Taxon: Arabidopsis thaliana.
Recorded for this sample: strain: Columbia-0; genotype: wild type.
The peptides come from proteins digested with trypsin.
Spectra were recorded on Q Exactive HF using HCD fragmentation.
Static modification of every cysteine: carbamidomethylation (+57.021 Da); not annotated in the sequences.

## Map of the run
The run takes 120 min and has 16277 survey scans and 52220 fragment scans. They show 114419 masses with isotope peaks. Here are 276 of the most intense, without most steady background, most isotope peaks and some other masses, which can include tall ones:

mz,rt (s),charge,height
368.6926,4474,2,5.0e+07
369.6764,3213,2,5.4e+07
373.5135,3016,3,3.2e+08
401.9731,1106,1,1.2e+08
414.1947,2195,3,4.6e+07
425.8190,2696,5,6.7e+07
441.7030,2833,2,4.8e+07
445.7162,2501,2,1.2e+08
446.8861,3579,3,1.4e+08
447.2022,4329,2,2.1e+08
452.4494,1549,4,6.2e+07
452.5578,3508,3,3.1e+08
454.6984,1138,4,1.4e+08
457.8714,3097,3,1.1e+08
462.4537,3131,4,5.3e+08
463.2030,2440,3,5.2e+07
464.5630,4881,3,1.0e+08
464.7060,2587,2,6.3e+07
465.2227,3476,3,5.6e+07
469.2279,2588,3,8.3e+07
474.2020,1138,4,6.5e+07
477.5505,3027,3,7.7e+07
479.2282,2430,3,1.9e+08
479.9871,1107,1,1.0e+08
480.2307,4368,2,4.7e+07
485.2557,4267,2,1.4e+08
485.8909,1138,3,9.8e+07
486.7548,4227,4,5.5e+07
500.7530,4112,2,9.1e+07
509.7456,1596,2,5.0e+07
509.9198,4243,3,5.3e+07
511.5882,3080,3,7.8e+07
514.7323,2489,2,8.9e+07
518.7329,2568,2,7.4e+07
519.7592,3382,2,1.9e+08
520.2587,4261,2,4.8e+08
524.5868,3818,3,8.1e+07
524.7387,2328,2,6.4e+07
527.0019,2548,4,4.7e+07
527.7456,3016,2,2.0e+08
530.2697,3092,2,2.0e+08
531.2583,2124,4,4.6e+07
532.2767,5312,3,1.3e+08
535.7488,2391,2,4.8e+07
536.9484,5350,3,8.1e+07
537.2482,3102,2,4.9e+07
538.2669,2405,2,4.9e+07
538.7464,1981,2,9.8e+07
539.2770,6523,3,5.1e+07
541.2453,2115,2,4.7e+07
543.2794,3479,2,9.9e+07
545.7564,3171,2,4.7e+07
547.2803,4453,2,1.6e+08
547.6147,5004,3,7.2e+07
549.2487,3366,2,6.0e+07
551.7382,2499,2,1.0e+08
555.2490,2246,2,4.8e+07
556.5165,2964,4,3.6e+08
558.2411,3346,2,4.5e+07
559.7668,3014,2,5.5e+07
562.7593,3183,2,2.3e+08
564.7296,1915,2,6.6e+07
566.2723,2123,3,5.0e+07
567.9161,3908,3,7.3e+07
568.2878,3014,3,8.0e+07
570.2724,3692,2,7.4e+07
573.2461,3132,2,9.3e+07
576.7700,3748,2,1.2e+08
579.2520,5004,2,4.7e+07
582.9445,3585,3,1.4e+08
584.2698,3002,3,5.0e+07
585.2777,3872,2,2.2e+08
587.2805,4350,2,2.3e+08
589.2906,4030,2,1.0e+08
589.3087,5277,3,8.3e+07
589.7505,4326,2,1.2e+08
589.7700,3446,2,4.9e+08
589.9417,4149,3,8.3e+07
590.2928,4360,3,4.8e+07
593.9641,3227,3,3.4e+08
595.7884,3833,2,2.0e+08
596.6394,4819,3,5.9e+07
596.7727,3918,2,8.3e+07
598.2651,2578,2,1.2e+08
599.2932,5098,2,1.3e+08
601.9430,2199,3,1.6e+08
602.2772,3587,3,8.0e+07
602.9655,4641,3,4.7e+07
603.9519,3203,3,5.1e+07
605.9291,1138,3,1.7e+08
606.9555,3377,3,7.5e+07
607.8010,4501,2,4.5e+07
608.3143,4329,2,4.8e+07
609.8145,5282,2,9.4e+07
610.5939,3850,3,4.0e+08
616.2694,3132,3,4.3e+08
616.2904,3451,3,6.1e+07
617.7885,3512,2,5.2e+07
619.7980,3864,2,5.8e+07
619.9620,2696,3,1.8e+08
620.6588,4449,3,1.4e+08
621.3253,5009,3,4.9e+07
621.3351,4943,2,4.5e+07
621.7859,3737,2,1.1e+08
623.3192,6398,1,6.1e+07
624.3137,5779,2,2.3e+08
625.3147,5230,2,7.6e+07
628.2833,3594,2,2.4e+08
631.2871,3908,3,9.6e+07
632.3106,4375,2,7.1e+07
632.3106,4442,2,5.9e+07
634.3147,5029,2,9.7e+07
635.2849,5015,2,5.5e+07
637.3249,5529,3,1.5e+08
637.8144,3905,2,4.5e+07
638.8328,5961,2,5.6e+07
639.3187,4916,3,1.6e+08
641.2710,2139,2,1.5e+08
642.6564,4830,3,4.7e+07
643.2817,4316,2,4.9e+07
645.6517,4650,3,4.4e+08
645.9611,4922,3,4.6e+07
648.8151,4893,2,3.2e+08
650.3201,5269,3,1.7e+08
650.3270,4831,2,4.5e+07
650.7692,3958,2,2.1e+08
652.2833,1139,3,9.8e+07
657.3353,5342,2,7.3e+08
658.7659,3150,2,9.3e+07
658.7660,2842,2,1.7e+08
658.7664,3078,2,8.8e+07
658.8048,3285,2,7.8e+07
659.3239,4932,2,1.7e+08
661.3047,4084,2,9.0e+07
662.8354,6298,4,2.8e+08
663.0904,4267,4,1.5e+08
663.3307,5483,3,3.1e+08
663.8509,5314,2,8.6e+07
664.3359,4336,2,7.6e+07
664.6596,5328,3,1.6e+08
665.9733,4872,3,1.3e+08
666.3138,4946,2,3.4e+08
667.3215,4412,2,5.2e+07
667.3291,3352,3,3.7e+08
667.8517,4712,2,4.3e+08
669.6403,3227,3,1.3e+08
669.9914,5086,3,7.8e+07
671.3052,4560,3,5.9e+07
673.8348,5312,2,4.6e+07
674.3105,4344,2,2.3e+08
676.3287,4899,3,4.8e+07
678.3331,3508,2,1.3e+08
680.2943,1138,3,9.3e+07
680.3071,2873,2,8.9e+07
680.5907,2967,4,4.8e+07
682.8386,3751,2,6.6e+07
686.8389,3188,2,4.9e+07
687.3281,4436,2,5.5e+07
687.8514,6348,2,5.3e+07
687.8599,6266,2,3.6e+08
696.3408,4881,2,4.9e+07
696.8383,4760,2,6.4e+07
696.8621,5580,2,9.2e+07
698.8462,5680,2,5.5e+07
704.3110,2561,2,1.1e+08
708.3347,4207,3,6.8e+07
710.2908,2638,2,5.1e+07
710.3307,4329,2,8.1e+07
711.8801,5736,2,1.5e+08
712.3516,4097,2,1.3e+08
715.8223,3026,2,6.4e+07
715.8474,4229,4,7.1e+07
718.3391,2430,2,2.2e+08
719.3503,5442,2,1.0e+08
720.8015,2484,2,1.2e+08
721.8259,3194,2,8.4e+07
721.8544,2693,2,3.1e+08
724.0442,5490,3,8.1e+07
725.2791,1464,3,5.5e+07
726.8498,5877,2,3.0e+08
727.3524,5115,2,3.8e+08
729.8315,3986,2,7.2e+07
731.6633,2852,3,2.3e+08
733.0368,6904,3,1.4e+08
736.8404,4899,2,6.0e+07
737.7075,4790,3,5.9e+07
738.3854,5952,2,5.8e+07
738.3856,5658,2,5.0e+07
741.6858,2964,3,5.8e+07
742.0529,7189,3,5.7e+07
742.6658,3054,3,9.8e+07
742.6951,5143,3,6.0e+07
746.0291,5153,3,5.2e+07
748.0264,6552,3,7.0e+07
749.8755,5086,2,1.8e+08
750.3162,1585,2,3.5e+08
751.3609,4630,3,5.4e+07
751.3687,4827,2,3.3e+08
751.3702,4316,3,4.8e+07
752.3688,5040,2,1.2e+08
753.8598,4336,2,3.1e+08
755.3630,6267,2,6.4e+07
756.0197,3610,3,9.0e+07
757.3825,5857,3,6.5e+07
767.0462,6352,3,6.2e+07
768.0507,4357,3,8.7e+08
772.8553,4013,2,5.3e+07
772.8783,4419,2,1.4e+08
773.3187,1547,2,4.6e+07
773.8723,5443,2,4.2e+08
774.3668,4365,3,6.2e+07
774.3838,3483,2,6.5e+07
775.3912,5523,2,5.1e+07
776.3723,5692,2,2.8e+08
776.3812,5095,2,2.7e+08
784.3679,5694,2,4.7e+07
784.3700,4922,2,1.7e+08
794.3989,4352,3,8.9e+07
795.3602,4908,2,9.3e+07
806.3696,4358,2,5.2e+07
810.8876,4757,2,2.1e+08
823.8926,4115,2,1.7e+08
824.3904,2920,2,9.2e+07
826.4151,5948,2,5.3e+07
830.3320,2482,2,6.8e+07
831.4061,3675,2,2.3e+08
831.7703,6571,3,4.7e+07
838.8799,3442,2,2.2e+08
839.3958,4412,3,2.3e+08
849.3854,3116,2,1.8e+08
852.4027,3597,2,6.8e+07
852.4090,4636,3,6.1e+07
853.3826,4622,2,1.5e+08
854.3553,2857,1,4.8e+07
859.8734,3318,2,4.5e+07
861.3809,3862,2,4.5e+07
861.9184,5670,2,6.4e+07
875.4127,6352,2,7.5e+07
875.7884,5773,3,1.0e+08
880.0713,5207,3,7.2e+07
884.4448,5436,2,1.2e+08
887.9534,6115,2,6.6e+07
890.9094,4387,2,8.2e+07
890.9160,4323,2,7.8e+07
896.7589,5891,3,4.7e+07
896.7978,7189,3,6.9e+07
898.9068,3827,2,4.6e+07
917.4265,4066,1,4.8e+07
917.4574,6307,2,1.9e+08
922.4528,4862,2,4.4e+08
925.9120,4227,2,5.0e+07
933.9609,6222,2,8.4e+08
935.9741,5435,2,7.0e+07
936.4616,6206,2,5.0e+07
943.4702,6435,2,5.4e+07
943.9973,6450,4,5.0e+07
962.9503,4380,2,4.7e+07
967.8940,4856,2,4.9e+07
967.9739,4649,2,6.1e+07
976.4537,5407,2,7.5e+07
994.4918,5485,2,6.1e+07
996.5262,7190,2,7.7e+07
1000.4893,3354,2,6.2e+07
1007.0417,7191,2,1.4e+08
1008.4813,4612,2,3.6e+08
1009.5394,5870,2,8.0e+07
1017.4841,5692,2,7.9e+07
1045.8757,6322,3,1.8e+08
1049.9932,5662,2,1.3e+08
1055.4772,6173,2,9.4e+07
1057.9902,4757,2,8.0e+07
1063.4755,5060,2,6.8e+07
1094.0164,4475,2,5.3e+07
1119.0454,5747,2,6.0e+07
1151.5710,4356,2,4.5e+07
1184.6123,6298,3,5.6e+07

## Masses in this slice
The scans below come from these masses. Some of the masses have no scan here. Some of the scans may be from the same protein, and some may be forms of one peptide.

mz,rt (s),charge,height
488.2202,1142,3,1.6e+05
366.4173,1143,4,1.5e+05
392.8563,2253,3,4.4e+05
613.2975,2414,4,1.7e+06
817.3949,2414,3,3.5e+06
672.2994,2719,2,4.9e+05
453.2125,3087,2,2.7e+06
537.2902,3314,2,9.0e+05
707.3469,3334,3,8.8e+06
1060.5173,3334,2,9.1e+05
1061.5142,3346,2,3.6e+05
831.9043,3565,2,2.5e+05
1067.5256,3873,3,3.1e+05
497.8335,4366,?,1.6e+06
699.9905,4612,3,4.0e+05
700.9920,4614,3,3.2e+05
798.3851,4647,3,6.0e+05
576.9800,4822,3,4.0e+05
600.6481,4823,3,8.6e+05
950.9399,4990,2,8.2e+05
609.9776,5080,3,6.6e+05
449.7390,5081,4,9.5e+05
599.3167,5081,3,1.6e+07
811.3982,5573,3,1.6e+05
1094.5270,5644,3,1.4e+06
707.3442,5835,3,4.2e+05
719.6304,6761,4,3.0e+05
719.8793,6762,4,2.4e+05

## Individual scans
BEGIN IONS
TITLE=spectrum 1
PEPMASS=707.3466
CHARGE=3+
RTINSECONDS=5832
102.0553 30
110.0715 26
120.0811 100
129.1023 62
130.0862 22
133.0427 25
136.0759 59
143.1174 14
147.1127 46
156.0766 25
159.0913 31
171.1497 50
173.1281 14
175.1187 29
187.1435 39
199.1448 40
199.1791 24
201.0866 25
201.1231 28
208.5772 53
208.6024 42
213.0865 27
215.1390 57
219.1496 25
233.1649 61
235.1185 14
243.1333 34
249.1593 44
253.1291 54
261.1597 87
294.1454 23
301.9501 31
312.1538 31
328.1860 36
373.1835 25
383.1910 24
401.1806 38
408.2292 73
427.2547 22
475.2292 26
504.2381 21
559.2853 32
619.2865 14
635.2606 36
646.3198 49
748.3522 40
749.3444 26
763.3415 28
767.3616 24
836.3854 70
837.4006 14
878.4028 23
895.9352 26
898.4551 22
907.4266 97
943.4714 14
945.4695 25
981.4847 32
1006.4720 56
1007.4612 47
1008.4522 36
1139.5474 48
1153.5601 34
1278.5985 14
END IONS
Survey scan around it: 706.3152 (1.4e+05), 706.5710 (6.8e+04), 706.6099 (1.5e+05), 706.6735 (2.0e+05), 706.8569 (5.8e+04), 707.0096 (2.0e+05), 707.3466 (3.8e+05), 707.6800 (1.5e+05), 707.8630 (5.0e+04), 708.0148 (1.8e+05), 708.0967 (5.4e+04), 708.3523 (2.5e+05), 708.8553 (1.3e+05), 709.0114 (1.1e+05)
Interpreted peaks:
147.1127	y1
475.2292	y8^2
1278.5985	y11
895.9352	y16^2
945.4695	y17^2
129.1023	y1-18
130.0862	y1-17
213.0865	b2-18
312.1538	b3-18
383.1910	b4-18
102.0553	a1
Best hit: ETVAEVNVETVDTEKAEEK [good, 90%]
Source protein: Neurofilament protein-like protein (At3g05900, F4J9K9)

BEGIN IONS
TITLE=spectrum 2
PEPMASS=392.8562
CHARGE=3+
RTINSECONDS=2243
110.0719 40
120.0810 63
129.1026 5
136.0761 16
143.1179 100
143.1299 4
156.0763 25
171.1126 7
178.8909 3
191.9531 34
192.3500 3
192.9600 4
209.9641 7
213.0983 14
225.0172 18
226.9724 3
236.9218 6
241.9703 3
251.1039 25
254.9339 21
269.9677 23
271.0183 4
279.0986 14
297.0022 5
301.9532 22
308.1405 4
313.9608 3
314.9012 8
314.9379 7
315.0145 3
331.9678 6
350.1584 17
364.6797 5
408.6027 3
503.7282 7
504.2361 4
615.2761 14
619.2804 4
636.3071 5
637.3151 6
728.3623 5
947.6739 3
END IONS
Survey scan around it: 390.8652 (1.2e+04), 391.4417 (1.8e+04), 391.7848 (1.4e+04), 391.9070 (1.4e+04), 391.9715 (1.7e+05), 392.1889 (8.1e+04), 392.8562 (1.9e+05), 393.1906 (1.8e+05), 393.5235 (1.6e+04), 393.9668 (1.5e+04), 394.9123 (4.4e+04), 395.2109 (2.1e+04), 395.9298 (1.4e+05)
Interpreted peaks:
156.0763	y1
213.0983	y2
350.1584	y3
615.2761	y5
308.1405	y5^2
728.3623	y6
364.6797	y6^2
503.7282	y8^2
171.1126	b2
143.1179	a2
251.1039	int DY-28
279.0986	int DY
110.0719	imm(H)
136.0761	imm(Y)
Best hit: GLDYLHQHGH [firm, 99%]
Source protein: Protein kinase superfamily protein (At1g79640, F4IF81)

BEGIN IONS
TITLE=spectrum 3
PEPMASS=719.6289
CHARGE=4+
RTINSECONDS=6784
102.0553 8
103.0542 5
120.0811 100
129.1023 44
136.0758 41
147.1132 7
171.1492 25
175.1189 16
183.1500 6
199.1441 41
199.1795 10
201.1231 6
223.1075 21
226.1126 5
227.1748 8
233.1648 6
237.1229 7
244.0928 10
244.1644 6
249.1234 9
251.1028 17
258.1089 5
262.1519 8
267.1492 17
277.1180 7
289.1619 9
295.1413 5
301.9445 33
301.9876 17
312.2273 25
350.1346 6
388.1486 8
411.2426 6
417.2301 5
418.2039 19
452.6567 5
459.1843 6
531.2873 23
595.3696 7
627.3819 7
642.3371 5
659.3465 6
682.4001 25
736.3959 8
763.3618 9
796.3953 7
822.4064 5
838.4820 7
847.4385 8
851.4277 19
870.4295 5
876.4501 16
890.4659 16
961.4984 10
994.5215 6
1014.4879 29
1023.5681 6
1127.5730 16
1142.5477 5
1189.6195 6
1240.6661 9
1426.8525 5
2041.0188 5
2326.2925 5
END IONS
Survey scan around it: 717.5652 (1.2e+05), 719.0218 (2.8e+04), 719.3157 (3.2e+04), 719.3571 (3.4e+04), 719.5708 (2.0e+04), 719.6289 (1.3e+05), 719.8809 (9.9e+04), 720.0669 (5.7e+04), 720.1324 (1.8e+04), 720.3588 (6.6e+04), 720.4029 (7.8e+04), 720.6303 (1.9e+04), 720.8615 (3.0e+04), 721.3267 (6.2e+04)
Interpreted peaks:
175.1189	y1
411.2426	y3
595.3696	y5
682.4001	y6
838.4820	y8
1023.5681	y10
796.3953	b13^2
102.0553	imm(E)
120.0811	imm(F)
136.0758	imm(Y)
Best hit: KYPIGPEHYTLYEFIGQGVSALVHR as its M+1 isotope [good, 90%]
Source protein: Protein kinase superfamily protein (At1g79640, F4IF81)

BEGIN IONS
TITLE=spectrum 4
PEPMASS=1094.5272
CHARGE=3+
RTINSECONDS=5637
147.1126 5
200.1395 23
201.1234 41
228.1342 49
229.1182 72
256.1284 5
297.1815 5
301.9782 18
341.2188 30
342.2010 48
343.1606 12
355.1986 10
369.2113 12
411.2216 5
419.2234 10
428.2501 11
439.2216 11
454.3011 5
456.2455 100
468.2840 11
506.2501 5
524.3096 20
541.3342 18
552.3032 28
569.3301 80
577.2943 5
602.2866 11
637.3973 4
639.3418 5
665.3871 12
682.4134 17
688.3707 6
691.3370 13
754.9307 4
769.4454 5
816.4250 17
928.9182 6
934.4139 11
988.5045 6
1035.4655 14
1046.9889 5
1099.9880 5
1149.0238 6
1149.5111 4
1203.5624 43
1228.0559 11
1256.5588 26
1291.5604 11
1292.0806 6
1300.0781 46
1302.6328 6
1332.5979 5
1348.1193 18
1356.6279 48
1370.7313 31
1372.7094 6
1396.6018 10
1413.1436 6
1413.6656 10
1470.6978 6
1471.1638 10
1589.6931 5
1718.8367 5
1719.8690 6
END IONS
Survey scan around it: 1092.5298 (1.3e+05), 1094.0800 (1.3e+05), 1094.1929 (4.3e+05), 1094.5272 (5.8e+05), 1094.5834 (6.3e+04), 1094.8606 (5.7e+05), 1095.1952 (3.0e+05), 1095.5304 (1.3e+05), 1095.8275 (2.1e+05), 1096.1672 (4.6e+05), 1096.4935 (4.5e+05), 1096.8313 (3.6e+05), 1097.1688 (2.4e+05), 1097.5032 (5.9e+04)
Interpreted peaks:
147.1126	y1
419.2234	y4
506.2501	y5
577.2943	y6
691.3370	y7
934.4139	y9
1035.4655	y10
1203.5624	y12
602.2866	y12^2
1332.5979	y13
1589.6931	y15
1149.0238	y21^2
1228.0559	y23^2
1256.5588	y24^2
1300.0781	y25^2
1356.6279	y26^2
1413.1436	y27^2
229.1182	b2
342.2010	b3
456.2455	b4
569.3301	b5
682.4134	b6
769.4454	b7
1291.5604	y25-17^2
1348.1193	y26-17^2
439.2216	b4-17
552.3032	b5-17
665.3871	b6-17
201.1234	a2
428.2501	a4
541.3342	a5
200.1395	int LN-28
228.1342	int LN
341.2188	int LLN
343.1606	int VEN
454.3011	int LLNI
Best hit: DLLNILSGGTVENVHEQEEPATNENASNASK as its M+1 isotope [firm, 99%]
Source protein: TAFII55 protein conserved region domain-containing protein (At1g55300, A0A5S9WMI4)

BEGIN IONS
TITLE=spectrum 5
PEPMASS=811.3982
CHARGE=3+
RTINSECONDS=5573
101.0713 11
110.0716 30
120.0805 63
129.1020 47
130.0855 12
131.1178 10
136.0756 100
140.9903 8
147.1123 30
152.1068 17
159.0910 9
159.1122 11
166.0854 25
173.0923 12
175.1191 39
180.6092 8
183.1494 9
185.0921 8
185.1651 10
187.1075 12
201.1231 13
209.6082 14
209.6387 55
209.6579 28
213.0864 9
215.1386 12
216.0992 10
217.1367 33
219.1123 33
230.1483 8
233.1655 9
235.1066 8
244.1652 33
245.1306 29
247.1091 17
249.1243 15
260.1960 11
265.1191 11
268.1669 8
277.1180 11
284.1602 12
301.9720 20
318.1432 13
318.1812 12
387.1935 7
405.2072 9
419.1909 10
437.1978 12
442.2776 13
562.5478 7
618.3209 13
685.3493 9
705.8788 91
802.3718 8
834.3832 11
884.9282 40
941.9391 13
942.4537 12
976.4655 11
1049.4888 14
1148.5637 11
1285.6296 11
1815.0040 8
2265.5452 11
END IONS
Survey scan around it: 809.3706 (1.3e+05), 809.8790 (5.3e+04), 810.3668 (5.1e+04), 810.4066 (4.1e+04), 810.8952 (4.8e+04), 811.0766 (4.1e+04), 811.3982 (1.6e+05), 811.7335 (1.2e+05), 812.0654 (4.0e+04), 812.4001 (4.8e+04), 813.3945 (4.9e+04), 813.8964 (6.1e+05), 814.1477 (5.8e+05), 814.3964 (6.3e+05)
Interpreted peaks:
147.1123	y1
318.1812	y3
405.2072	y4
1049.4888	y9
1148.5637	y10
1285.6296	y11
884.9282	y16^2
941.9391	y17^2
173.0923	b2
437.1978	b4
129.1020	y1-18
130.0855	y1-17
187.1075	y2-17
387.1935	y4-18
318.1432	b3-18
419.1909	b4-18
110.0716	imm(H)
136.0756	imm(Y)
159.0910	imm(W)
Best hit: ATYTLNPDGTIHVLN[Deamidated]ETWSNGK [good, 85%]
Source protein: Temperature-induced lipocalin-1 (TIL, Q9FGT8)

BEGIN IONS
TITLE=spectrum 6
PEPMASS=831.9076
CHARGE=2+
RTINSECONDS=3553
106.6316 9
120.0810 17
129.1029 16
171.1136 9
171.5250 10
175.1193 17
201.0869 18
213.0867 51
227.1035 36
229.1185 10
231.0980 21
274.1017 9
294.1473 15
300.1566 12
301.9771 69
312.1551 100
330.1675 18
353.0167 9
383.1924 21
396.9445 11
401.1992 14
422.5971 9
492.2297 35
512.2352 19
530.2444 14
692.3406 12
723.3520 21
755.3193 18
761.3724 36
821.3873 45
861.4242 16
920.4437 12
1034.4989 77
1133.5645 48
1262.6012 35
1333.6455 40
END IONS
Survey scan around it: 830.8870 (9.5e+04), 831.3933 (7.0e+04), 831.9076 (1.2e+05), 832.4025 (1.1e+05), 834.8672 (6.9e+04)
Interpreted peaks:
492.2297	y4
692.3406	y6
821.3873	y7
920.4437	y8
1034.4989	y9
1133.5645	y10
1262.6012	y11
1333.6455	y12
231.0980	b2
330.1675	b3
401.1992	b4
530.2444	b5
129.1029	y1-18
213.0867	b2-18
312.1551	b3-18
383.1924	b4-18
512.2352	b5-18
171.1136	int VA
201.0869	int AE
229.1185	int EV
300.1566	int VAE
Best hit: ETVAEVNVETVDTEK [firm, 99%]
Source protein: Neurofilament protein-like protein (At3g05900, F4J9K9)

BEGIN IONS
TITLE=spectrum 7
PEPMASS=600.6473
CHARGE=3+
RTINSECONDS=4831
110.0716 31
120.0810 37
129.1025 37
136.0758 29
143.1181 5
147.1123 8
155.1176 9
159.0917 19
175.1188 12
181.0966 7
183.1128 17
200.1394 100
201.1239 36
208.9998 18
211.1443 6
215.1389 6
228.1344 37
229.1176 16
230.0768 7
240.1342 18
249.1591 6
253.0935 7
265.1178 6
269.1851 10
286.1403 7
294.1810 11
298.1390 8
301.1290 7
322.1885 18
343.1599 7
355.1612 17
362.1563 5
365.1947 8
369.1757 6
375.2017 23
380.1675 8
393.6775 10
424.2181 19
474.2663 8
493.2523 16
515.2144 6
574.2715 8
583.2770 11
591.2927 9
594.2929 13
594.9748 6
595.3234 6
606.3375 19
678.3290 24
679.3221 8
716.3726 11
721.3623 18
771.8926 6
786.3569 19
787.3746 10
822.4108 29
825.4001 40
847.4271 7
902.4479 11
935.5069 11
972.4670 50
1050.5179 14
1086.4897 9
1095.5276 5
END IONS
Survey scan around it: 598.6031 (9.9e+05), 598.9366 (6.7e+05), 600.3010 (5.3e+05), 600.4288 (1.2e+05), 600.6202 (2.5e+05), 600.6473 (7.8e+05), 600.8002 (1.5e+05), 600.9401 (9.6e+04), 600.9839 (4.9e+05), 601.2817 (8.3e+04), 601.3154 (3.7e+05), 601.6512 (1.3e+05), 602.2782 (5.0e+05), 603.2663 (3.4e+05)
Interpreted peaks:
175.1188	y1
365.1947	y2
493.2523	y3
606.3375	y4
721.3623	y5
822.4108	y6
935.5069	y7
1050.5179	y8
594.2929	y9^2
771.8926	y12^2
240.1342	b2-18
369.1757	b3-18
847.4271	b7-18
424.2181	b7-18^2
594.9748	precursor-17^3
110.0716	imm(H)
159.0917	imm(W)
Best hit: EKELLHDITDLQW[Trp->Kynurenin]R [good, 90%]
Source protein: Protein kinase superfamily protein (At1g79640, F4IF81)

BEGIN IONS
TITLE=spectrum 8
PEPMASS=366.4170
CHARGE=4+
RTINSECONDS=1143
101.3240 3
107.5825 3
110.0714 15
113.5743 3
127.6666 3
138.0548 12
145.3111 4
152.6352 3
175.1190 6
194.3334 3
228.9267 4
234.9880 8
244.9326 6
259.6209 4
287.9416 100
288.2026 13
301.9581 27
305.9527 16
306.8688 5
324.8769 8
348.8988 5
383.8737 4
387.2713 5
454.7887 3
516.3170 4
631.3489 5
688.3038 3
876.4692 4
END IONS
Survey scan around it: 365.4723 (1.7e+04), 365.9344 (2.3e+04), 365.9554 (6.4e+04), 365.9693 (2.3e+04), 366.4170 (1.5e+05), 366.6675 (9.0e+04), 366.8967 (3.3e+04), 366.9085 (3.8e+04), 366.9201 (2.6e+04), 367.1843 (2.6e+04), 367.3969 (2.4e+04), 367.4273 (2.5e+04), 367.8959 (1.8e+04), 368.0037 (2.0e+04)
Interpreted peaks:
175.1190	y1
288.2026	y2
387.2713	y3
516.3170	y4
110.0714	imm(H)
Best hit: AM[Oxidation]SDHHHDEVLR [good, 90%]
Source protein: Protein SIEVE ELEMENT OCCLUSION B (SEOB, Q9SS87)

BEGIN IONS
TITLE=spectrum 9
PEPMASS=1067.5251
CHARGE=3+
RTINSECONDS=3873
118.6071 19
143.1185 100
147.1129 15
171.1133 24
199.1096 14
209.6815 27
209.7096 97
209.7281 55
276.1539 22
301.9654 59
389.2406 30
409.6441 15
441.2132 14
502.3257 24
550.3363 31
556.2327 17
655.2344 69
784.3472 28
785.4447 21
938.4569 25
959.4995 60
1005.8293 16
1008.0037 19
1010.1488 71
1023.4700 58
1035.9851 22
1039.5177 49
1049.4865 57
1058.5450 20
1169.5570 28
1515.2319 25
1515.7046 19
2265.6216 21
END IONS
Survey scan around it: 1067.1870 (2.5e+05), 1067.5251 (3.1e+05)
Interpreted peaks:
147.1129	y1
276.1539	y2
389.2406	y3
502.3257	y4
785.4447	y7
959.4995	y9
1008.0037	y18^2
171.1133	b2
1515.7046	y14-17
143.1185	a2
441.2132	int PTNQ
Best hit: AVPTNQDLDTEPKKETEEDVSSPADIIEK as its M+2 isotope [fair, 75%] / AVPTN[Deamidated]QDLDTEPKKETEEDVSSPADIIEK as its M+1 isotope [speculative, 10%]
Source protein: Neurofilament protein-like protein (At3g05900, F4J9K9)

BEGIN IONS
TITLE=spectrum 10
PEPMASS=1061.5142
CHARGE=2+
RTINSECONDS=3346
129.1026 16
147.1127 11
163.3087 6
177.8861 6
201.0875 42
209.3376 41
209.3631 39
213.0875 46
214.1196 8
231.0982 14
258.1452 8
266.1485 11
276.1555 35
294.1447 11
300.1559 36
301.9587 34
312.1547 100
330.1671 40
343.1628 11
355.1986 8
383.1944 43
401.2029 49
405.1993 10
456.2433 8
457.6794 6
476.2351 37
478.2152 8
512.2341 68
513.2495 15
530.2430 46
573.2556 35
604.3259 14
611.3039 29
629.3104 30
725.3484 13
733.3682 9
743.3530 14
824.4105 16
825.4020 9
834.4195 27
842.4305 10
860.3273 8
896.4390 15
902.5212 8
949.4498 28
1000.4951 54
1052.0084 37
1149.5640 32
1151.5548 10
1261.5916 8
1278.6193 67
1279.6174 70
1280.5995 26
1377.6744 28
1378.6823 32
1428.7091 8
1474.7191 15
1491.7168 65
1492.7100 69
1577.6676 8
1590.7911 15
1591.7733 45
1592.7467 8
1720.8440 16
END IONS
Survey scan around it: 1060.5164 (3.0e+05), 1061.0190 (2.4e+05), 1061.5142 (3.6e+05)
Interpreted peaks:
147.1127	y1
276.1555	y2
405.1993	y3
476.2351	y4
604.3259	y5
733.3682	y6
834.4195	y7
949.4498	y8
1149.5640	y10
1278.6193	y11
1377.6744	y12
1491.7168	y13
1590.7911	y14
231.0982	b2
330.1671	b3
401.2029	b4
530.2430	b5
629.3104	b6
743.3530	b7
842.4305	b8
129.1026	y1-18
258.1452	y2-18
1261.5916	y11-17
213.0875	b2-18
312.1547	b3-18
383.1944	b4-18
512.2341	b5-18
611.3039	b6-18
725.3484	b7-18
824.4105	b8-18
825.4020	b8-17
1052.0084	precursor-17^2
201.0875	int AE
214.1196	int VN
300.1559	int VAE
343.1628	int EVN
1279.6174	y11 isotope
1378.6823	y12 isotope
1492.7100	y13 isotope
Best hit: ETVAEVNVETVDTEKAEEK as its M+2 isotope [firm, 99%]
Source protein: Neurofilament protein-like protein (At3g05900, F4J9K9)

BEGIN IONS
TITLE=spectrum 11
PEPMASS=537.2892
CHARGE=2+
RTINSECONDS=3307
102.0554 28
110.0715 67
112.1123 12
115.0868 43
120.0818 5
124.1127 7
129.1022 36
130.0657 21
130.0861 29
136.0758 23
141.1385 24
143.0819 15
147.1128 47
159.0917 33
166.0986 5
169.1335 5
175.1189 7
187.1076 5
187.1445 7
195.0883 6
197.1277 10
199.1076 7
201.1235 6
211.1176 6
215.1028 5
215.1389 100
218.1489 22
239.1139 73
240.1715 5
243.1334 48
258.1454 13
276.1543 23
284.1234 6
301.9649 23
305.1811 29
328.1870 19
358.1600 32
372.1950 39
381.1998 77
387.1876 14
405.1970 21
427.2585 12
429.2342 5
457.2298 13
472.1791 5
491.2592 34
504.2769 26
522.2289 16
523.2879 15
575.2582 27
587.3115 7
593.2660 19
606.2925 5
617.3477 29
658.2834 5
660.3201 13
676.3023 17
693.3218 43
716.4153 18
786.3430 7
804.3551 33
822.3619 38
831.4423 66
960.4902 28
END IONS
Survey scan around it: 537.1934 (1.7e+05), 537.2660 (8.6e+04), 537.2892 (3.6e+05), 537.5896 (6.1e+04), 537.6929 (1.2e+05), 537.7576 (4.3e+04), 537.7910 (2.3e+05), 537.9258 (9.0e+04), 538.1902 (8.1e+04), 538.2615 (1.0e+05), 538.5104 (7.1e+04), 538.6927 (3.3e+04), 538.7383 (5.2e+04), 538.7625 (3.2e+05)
Interpreted peaks:
147.1128	y1
276.1543	y2
405.1970	y3
617.3477	y5
716.4153	y6
831.4423	y7
960.4902	y8
243.1334	b2
358.1600	b3
457.2298	b4
129.1022	y1-18
130.0861	y1-17
258.1454	y2-18
387.1876	y3-18
215.1389	a2
429.2342	a4
328.1870	int DVI
102.0554	imm(E)
Best hit: LEDVIVEEK [firm, 99%]
Source protein: Neurofilament protein-like protein (At3g05900, F4J9K9)

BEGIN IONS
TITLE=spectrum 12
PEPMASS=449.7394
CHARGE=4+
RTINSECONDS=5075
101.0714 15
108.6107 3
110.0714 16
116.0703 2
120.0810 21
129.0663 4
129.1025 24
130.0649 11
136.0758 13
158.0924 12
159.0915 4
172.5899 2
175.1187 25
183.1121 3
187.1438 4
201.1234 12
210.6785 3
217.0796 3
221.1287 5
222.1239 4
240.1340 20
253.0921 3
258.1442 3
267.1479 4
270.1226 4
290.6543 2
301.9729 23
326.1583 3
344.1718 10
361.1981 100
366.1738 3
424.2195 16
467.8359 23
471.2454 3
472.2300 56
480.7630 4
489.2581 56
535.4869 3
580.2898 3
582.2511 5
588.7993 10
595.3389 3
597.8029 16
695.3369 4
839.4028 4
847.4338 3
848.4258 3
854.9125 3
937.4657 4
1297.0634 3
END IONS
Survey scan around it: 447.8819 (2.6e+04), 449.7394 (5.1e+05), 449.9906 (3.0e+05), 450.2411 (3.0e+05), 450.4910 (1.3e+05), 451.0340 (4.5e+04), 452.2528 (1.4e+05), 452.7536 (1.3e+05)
Compared with scan 7, this peptide measures about 3.99 Da lighter. Shared peaks include scan 7's y1. Moved by the same mass: that scan's y2 to 361.1981, y3 to 489.2581.
Interpreted peaks:
175.1187	y1
361.1981	y2
489.2581	y3
258.1442	b2
597.8029	b10^2
158.0924	y1-17
344.1718	y2-17
172.5899	y2-17^2
471.2454	y3-18
472.2300	y3-17
240.1340	b2-18
595.3389	b5-18
847.4338	b7-18
424.2195	b7-18^2
480.7630	b8-18^2
588.7993	b10-18^2
217.0796	int TD
253.0921	int HD
366.1738	int LHD
101.0714	imm(Q)
110.0714	imm(H)
159.0915	imm(W)
Best hit: EKELLHDITDLQWR [good, 90%]
Source protein: Protein kinase superfamily protein (At1g79640, F4IF81)

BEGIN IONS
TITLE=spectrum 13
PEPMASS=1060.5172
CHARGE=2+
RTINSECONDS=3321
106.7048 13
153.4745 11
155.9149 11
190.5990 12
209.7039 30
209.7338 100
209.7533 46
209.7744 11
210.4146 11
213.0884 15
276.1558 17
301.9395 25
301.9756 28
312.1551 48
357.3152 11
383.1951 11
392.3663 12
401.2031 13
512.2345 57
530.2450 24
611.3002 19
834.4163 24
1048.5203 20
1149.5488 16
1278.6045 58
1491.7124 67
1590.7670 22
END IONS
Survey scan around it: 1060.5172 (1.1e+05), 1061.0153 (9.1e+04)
Against scan 6, this peptide measures about 457.22 Da heavier. Shared peaks include scan 6's b4 and b5. Shifted by that mass: that scan's y6 to 1149.5488 (y10 here), y7 to 1278.6045 (y11 here), y9 to 1491.7124 (y13 here), y10 to 1590.7670 (y14 here).
Interpreted peaks:
276.1558	y2
834.4163	y7
1048.5203	y9
1149.5488	y10
1278.6045	y11
1491.7124	y13
1590.7670	y14
401.2031	b4
530.2450	b5
213.0884	b2-18
312.1551	b3-18
383.1951	b4-18
512.2345	b5-18
611.3002	b6-18
Best hit: ETVAEVNVETVDTEKAEEK [good, 90%]
Source protein: Neurofilament protein-like protein (At3g05900, F4J9K9)

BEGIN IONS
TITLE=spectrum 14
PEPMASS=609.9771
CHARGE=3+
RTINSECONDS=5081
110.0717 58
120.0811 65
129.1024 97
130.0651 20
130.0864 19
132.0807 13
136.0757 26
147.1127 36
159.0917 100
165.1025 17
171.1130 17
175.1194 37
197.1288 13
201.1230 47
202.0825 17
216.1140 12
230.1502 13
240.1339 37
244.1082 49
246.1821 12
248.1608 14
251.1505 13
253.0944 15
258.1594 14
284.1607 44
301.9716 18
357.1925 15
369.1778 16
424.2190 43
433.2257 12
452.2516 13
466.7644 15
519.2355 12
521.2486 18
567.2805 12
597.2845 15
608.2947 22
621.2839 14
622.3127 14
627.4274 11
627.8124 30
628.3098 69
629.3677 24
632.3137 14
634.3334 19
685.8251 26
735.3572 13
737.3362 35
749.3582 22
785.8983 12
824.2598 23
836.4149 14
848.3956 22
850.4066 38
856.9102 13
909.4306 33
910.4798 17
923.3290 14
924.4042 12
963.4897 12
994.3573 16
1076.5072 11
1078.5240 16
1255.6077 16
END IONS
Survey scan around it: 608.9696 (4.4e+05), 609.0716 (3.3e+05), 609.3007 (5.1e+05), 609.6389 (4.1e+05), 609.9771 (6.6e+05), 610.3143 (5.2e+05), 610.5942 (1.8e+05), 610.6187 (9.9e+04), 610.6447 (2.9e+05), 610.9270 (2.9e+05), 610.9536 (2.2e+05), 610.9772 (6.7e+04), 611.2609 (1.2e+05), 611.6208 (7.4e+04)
Compared with scan 7, this peptide measures about 27.99 Da heavier. Shared peaks include scan 7's y1. Shifted by that mass: that scan's y3 to 521.2486, y4 to 634.3334, y5 to 749.3582, y6 to 850.4066, y7 to 963.4897.
Interpreted peaks:
175.1194	y1
521.2486	y3
634.3334	y4
749.3582	y5
850.4066	y6
963.4897	y7
1078.5240	y8
608.2947	y9^2
785.8983	y12^2
433.2257	b7^2
240.1339	b2-18
369.1778	b3-18
424.2190	b7-18^2
230.1502	a2
110.0717	imm(H)
159.0917	imm(W)
Best hit: EKELLHDITDLQW[Dioxidation]R [good, 90%]
Source protein: Protein kinase superfamily protein (At1g79640, F4IF81)

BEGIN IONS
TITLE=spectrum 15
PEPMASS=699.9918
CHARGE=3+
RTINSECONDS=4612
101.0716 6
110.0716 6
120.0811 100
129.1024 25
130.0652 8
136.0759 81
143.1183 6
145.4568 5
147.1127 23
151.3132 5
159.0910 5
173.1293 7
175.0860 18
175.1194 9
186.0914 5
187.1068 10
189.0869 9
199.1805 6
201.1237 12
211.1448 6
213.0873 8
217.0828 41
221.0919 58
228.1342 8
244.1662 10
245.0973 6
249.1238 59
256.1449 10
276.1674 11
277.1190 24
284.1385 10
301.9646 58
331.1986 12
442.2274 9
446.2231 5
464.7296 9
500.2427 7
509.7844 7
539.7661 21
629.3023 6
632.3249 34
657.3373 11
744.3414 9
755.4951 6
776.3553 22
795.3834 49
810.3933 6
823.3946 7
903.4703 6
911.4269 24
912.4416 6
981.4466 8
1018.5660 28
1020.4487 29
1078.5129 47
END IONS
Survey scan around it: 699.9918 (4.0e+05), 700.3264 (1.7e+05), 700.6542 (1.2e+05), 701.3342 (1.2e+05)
Interpreted peaks:
147.1127	y1
244.1662	y2
331.1986	y3
446.2231	y4
632.3249	y6
795.3834	y7
1078.5129	y9
539.7661	y9^2
911.4269	y15^2
277.1190	b2
776.3553	b6
1020.4487	b8
129.1024	y1-18
249.1238	a2
187.1068	int SV
213.0873	int DP
245.0973	int PM[Oxidation]
256.1449	int PW-28
284.1385	int PW
500.2427	int DLRD
120.0811	imm(F)
136.0759	imm(Y)
159.0910	imm(W)
Best hit: FEDLRDPM[Oxidation]PWYSVDSPK [firm, 99%]
Source protein: Protein SIEVE ELEMENT OCCLUSION B (SEOB, Q9SS87)

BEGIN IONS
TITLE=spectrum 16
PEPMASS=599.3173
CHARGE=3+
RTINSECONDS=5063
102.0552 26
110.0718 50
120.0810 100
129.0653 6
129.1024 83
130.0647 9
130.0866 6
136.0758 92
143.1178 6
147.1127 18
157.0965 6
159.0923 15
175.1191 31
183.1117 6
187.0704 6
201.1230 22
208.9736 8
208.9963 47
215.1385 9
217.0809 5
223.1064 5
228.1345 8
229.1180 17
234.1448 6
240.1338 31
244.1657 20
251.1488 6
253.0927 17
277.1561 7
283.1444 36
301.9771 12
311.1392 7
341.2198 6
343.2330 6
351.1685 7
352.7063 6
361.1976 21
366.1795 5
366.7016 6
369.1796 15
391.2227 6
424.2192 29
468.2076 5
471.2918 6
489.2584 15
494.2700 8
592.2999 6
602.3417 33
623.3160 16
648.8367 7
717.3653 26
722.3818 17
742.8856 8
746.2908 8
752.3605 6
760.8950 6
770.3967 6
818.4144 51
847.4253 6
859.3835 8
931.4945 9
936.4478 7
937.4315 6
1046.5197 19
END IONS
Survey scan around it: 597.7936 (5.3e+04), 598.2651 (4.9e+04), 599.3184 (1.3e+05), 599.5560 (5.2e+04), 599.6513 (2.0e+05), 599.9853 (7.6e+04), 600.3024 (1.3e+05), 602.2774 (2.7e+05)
Same neutral mass as scan 12, in a different charge state and at about the same time. The peaks in common include scan 12's y1, y2 and y3.
Interpreted peaks:
175.1191	y1
361.1976	y2
489.2584	y3
602.3417	y4
717.3653	y5
818.4144	y6
931.4945	y7
1046.5197	y8
592.2999	y9^2
648.8367	y10^2
760.8950	y12-18^2
240.1338	b2-18
369.1796	b3-18
366.7016	b6-18^2
847.4253	b7-18
424.2192	b7-18^2
102.0552	a1
366.1795	int LHD
110.0718	imm(H)
159.0923	imm(W)
Best hit: EKELLHDITDLQWR [firm, 99%]
Source protein: Protein kinase superfamily protein (At1g79640, F4IF81)

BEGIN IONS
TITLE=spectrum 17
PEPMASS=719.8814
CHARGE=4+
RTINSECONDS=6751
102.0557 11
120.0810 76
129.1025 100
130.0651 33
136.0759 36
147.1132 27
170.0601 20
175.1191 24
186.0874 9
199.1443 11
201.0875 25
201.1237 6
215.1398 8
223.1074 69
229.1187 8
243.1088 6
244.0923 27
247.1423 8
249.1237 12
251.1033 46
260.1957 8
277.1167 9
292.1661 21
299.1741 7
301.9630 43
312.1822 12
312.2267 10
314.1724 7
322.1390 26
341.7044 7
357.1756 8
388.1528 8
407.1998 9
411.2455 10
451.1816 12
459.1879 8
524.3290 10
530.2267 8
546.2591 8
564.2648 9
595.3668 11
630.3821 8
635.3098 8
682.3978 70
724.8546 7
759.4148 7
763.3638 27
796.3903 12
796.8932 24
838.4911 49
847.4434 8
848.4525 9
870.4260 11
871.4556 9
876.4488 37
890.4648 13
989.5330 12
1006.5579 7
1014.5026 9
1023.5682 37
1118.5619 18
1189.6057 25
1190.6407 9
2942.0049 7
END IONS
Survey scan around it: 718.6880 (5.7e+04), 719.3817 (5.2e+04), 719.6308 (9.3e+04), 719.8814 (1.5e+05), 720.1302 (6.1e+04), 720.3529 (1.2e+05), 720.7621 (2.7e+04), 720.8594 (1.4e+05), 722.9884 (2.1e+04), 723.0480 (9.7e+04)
Interpreted peaks:
175.1191	y1
312.1822	y2
411.2455	y3
524.3290	y4
595.3668	y5
682.3978	y6
341.7044	y6^2
838.4911	y8
1023.5682	y10
292.1661	b2
796.3903	b13^2
243.1088	int GQG
102.0557	imm(E)
120.0810	imm(F)
136.0759	imm(Y)
796.8932	b13^2 isotope
Best hit: KYPIGPEHYTLYEFIGQGVSALVHR as its M+2 isotope [good, 90%]
Source protein: Protein kinase superfamily protein (At1g79640, F4IF81)

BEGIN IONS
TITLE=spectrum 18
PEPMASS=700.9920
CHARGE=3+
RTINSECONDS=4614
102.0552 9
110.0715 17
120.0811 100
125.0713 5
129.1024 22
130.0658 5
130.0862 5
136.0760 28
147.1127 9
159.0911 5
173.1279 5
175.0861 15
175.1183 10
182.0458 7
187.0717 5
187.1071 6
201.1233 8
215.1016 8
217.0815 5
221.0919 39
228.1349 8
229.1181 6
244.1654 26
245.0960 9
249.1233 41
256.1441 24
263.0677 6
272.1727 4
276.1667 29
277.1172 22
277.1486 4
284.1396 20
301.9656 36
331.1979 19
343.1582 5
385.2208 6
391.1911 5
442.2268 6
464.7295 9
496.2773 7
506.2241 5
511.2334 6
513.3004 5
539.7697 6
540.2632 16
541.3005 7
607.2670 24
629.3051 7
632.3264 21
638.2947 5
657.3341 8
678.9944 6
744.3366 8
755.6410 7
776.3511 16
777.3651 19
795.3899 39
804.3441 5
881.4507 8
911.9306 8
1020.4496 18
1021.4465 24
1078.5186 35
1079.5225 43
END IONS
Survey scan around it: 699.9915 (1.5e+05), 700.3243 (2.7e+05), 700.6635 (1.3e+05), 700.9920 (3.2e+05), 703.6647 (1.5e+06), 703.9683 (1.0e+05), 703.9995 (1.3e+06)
Interpreted peaks:
147.1127	y1
244.1654	y2
331.1979	y3
632.3264	y6
795.3899	y7
1078.5186	y9
539.7697	y9^2
277.1172	b2
776.3511	b6
1020.4496	b8
129.1024	y1-18
130.0862	y1-17
215.1016	y4-17^2
249.1233	a2
187.1071	int SV
201.1233	int DL-28
229.1181	int DL
245.0960	int PM[Oxidation]
256.1441	int PW-28
284.1396	int PW
385.2208	int DLR
102.0552	imm(E)
120.0811	imm(F)
136.0760	imm(Y)
159.0911	imm(W)
1021.4465	b8 isotope
1079.5225	y9 isotope
Best hit: FEDLRDPM[Oxidation]PWYSVDSPK as its M+3 isotope [firm, 98%]
Source protein: Protein SIEVE ELEMENT OCCLUSION B (SEOB, Q9SS87)

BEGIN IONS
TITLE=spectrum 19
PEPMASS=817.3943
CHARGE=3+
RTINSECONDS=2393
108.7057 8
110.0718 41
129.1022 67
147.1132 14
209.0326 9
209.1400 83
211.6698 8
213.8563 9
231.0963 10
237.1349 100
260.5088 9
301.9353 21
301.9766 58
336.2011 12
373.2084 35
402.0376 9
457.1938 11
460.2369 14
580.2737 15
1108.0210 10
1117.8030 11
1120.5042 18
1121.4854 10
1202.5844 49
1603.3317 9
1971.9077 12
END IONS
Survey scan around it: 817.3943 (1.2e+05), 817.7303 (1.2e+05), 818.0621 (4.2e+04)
Interpreted peaks:
147.1132	y1
373.2084	y3
460.2369	y4
1202.5844	y12
237.1349	b2
336.2011	b3
580.2737	b5
1120.5042	b10
129.1022	y1-18
209.1400	a2
110.0718	imm(H)
Best hit: HVVDEPANEEKPSESSAALSPEK [good, 90%]
Source protein: Neurofilament protein-like protein (At3g05900, F4J9K9)

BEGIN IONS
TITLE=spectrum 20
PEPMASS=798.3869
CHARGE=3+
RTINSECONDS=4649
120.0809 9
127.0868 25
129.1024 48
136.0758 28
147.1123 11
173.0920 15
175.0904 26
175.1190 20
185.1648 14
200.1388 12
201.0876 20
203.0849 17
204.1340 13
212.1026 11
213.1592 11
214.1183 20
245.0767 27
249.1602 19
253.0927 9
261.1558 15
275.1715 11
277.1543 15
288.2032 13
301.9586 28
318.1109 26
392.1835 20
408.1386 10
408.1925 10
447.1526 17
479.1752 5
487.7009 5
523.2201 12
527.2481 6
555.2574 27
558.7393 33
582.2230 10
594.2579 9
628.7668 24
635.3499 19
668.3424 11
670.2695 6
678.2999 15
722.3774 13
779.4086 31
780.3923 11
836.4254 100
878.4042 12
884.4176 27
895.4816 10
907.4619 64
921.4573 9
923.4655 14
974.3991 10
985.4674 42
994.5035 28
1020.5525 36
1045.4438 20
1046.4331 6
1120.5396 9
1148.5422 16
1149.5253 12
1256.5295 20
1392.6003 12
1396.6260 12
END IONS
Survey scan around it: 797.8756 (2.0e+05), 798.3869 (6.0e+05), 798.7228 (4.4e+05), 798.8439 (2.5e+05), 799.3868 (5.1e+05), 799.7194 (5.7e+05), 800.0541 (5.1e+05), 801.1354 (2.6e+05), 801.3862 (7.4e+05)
Interpreted peaks:
175.1190	y1
288.2032	y2
635.3499	y5
722.3774	y6
779.4086	y7
836.4254	y8
907.4619	y9
1020.5525	y10
974.3991	b8
487.7009	b8^2
1045.4438	b9
523.2201	b9^2
558.7393	b10^2
594.2579	b11^2
1256.5295	b12-18
628.7668	b12-18^2
678.2999	b13-18^2
214.1183	int AAA
136.0758	imm(Y)
Best hit: KEEEEEEAAAASVIAGGSPYSIR [firm, 99%]
Source protein: Probable cyclic nucleotide-gated ion channel 6 (CNGC6, O82226)
Further peaks fit a co-eluting peptide: AMDEYTSEIFM[Oxidation]GGK (2+, m/z 797.84): y1 147.1123, b2 203.0849, y2 204.1340, y3 261.1558, b3 318.1109, y4 408.1925, b4 447.1526, y5 555.2574, y6 668.3424, y8 884.4176, y9 985.4674, y12 1392.6003

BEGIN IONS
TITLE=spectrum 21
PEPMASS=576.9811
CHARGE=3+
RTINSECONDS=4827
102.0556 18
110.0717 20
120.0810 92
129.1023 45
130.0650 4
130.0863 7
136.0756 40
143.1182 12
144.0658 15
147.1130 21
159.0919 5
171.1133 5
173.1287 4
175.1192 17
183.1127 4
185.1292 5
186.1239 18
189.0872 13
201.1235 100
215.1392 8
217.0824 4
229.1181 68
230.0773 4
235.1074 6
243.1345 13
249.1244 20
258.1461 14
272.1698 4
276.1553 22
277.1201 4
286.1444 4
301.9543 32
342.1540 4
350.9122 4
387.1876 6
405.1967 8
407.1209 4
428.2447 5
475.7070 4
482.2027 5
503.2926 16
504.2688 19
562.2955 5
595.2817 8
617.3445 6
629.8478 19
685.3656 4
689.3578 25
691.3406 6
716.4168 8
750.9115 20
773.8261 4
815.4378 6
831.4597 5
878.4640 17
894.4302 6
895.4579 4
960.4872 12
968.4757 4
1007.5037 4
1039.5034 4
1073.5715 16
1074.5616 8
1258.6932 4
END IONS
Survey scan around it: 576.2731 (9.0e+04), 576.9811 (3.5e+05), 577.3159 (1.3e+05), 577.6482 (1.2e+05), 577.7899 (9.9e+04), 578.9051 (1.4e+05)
Compared with scan 11, this peptide measures about 655.36 Da heavier. Recurring here: that scan's y1, y2, y3, y5, y6 and y8.
Interpreted peaks:
147.1130	y1
276.1553	y2
405.1967	y3
504.2688	y4
617.3445	y5
716.4168	y6
960.4872	y8
1073.5715	y9
1258.6932	y11
629.8478	y11^2
750.9115	y13^2
815.4378	y14^2
229.1181	b2
129.1023	y1-18
130.0863	y1-17
258.1461	y2-18
387.1876	y3-18
685.3656	y12-18^2
201.1235	a2
102.0556	imm(E)
Best hit: VELEGKLEDVIVEEK [firm, 99%]
Source protein: Neurofilament protein-like protein (At3g05900, F4J9K9)

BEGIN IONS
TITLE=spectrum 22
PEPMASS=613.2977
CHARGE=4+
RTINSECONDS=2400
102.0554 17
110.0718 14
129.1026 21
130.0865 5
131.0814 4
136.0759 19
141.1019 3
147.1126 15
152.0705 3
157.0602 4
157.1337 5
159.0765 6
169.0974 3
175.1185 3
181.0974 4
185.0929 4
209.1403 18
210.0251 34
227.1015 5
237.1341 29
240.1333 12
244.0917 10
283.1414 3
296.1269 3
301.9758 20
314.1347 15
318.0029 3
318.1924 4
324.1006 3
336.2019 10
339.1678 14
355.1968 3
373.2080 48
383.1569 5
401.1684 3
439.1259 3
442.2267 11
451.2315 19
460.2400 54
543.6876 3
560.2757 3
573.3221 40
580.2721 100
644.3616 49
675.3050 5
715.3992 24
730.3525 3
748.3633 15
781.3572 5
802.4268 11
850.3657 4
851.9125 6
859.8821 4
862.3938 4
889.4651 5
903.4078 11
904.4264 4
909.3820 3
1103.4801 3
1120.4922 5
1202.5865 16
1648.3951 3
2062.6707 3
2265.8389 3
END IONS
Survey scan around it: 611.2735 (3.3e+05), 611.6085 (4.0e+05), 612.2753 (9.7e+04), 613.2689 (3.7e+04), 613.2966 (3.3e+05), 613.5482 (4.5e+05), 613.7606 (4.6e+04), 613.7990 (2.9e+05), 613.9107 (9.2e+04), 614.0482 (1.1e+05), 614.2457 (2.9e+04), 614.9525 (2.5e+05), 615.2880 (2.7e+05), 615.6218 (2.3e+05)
The same neutral mass as scan 19, in a different charge state and at about the same time. Recurring here: that scan's b2, b3, b5, b10, y1, y3, y4 and y12.
Interpreted peaks:
147.1126	y1
373.2080	y3
460.2400	y4
573.3221	y5
644.3616	y6
715.3992	y7
802.4268	y8
889.4651	y9
1202.5865	y12
851.9125	y16^2
237.1341	b2
336.2019	b3
451.2315	b4
580.2721	b5
339.1678	b6^2
748.3633	b7
862.3938	b8
1120.4922	b10
781.3572	b14^2
129.1026	y1-18
130.0865	y1-17
355.1968	y3-18
442.2267	y4-18
318.1924	b3-18
730.3525	b7-18
1103.4801	b10-17
859.8821	b16-17^2
209.1403	a2
131.0814	int SA-28
141.1019	int PA-28
159.0765	int SA
169.0974	int PA
185.0929	int PS
227.1015	int EP
244.0917	int NE
283.1414	int PAN
314.1347	int PSE
401.1684	int PSES
102.0554	imm(E)
110.0718	imm(H)
Best hit: HVVDEPANEEKPSESSAALSPEK [firm, 99%]
Source protein: Neurofilament protein-like protein (At3g05900, F4J9K9)

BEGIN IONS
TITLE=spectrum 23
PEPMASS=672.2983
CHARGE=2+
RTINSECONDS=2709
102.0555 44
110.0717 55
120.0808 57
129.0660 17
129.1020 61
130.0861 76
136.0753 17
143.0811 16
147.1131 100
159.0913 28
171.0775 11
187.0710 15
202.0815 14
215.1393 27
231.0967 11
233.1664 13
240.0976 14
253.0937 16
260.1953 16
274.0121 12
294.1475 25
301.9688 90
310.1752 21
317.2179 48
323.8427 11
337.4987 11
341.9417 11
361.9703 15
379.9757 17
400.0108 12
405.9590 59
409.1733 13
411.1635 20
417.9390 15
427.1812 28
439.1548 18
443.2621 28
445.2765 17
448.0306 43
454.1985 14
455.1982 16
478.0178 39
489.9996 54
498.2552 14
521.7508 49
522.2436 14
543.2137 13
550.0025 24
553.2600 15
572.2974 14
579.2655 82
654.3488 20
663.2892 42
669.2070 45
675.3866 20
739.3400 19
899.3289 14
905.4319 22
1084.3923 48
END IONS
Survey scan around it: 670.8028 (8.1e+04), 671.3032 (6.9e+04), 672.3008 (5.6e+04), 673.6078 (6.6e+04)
Interpreted peaks:
147.1131	y1
260.1953	y2
317.2179	y3
445.2765	y4
675.3866	y6
905.4319	y8
521.7508	y9^2
579.2655	y10^2
187.0710	b2
439.1548	b4
669.2070	b6
899.3289	b8
1084.3923	b10
129.1020	y1-18
130.0861	y1-17
411.1635	a4
663.2892	precursor-18^2
110.0717	imm(H)
Best hit: ADDHDDVMQGIK [firm, 99%]
Source protein: Protein SIEVE ELEMENT OCCLUSION B (SEOB, Q9SS87)

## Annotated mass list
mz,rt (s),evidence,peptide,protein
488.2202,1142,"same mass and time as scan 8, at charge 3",AM[Oxidation]SDHHHDEVLR,SEOB
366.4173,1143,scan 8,AM[Oxidation]SDHHHDEVLR,SEOB
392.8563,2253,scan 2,GLDYLHQHGH,Protein kinase superfamily protein (F4IF81)
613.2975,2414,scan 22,HVVDEPANEEKPSESSAALSPEK,Neurofilament protein-like protein (F4J9K9)
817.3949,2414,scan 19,HVVDEPANEEKPSESSAALSPEK,Neurofilament protein-like protein (F4J9K9)
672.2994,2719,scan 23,ADDHDDVMQGIK,SEOB
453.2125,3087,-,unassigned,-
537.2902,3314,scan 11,LEDVIVEEK,Neurofilament protein-like protein (F4J9K9)
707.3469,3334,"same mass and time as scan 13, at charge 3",ETVAEVNVETVDTEKAEEK,Neurofilament protein-like protein (F4J9K9)
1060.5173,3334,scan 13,ETVAEVNVETVDTEKAEEK,Neurofilament protein-like protein (F4J9K9)
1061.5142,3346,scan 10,ETVAEVNVETVDTEKAEEK as its M+2 isotope,Neurofilament protein-like protein (F4J9K9)
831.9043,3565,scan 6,ETVAEVNVETVDTEK,Neurofilament protein-like protein (F4J9K9)
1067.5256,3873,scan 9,AVPTNQDLDTEPKKETEEDVSSPADIIEK as its M+2 isotope (uncertain),Neurofilament protein-like protein (F4J9K9)
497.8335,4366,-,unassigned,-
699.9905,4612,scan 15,FEDLRDPM[Oxidation]PWYSVDSPK,SEOB
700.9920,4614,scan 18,FEDLRDPM[Oxidation]PWYSVDSPK as its M+3 isotope,SEOB
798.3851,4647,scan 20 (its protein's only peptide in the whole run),KEEEEEEAAAASVIAGGSPYSIR,CNGC6 (rests on one peptide)
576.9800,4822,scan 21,VELEGKLEDVIVEEK,Neurofilament protein-like protein (F4J9K9)
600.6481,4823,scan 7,EKELLHDITDLQW[Trp->Kynurenin]R,Protein kinase superfamily protein (F4IF81)
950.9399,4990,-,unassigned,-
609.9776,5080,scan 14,EKELLHDITDLQW[Dioxidation]R,Protein kinase superfamily protein (F4IF81)
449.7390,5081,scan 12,EKELLHDITDLQWR,Protein kinase superfamily protein (F4IF81)
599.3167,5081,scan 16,EKELLHDITDLQWR,Protein kinase superfamily protein (F4IF81)
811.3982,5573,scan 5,ATYTLNPDGTIHVLN[Deamidated]ETWSNGK,TIL
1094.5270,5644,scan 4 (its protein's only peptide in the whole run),DLLNILSGGTVENVHEQEEPATNENASNASK as its M+1 isotope,TAFII55 protein conserved region domain-containing protein (A0A5S9WMI4) (rests on one peptide)
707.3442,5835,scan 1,ETVAEVNVETVDTEKAEEK,Neurofilament protein-like protein (F4J9K9)
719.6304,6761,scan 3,KYPIGPEHYTLYEFIGQGVSALVHR as its M+1 isotope,Protein kinase superfamily protein (F4IF81)
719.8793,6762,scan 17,KYPIGPEHYTLYEFIGQGVSALVHR as its M+2 isotope,Protein kinase superfamily protein (F4IF81)

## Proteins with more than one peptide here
- Scans 1, 6, 9, 10, 11, 13, 19, 21 and 22: 6 peptides of Neurofilament protein-like protein (At3g05900, F4J9K9). These scans cover residues 113-131, 282-296, 354-376 and 435-463 of its 673 residues.
- Scans 2, 3, 7, 12, 14, 16 and 17: 3 peptides of Protein kinase superfamily protein (At1g79640, F4IF81). These scans cover residues 5-29, 123-132 and 649-662 of its 684 residues.
- Scans 8, 15, 18 and 23: 3 peptides of Protein SIEVE ELEMENT OCCLUSION B (SEOB, Q9SS87). These scans cover residues 422-438, 612-623 and 674-685 of its 740 residues.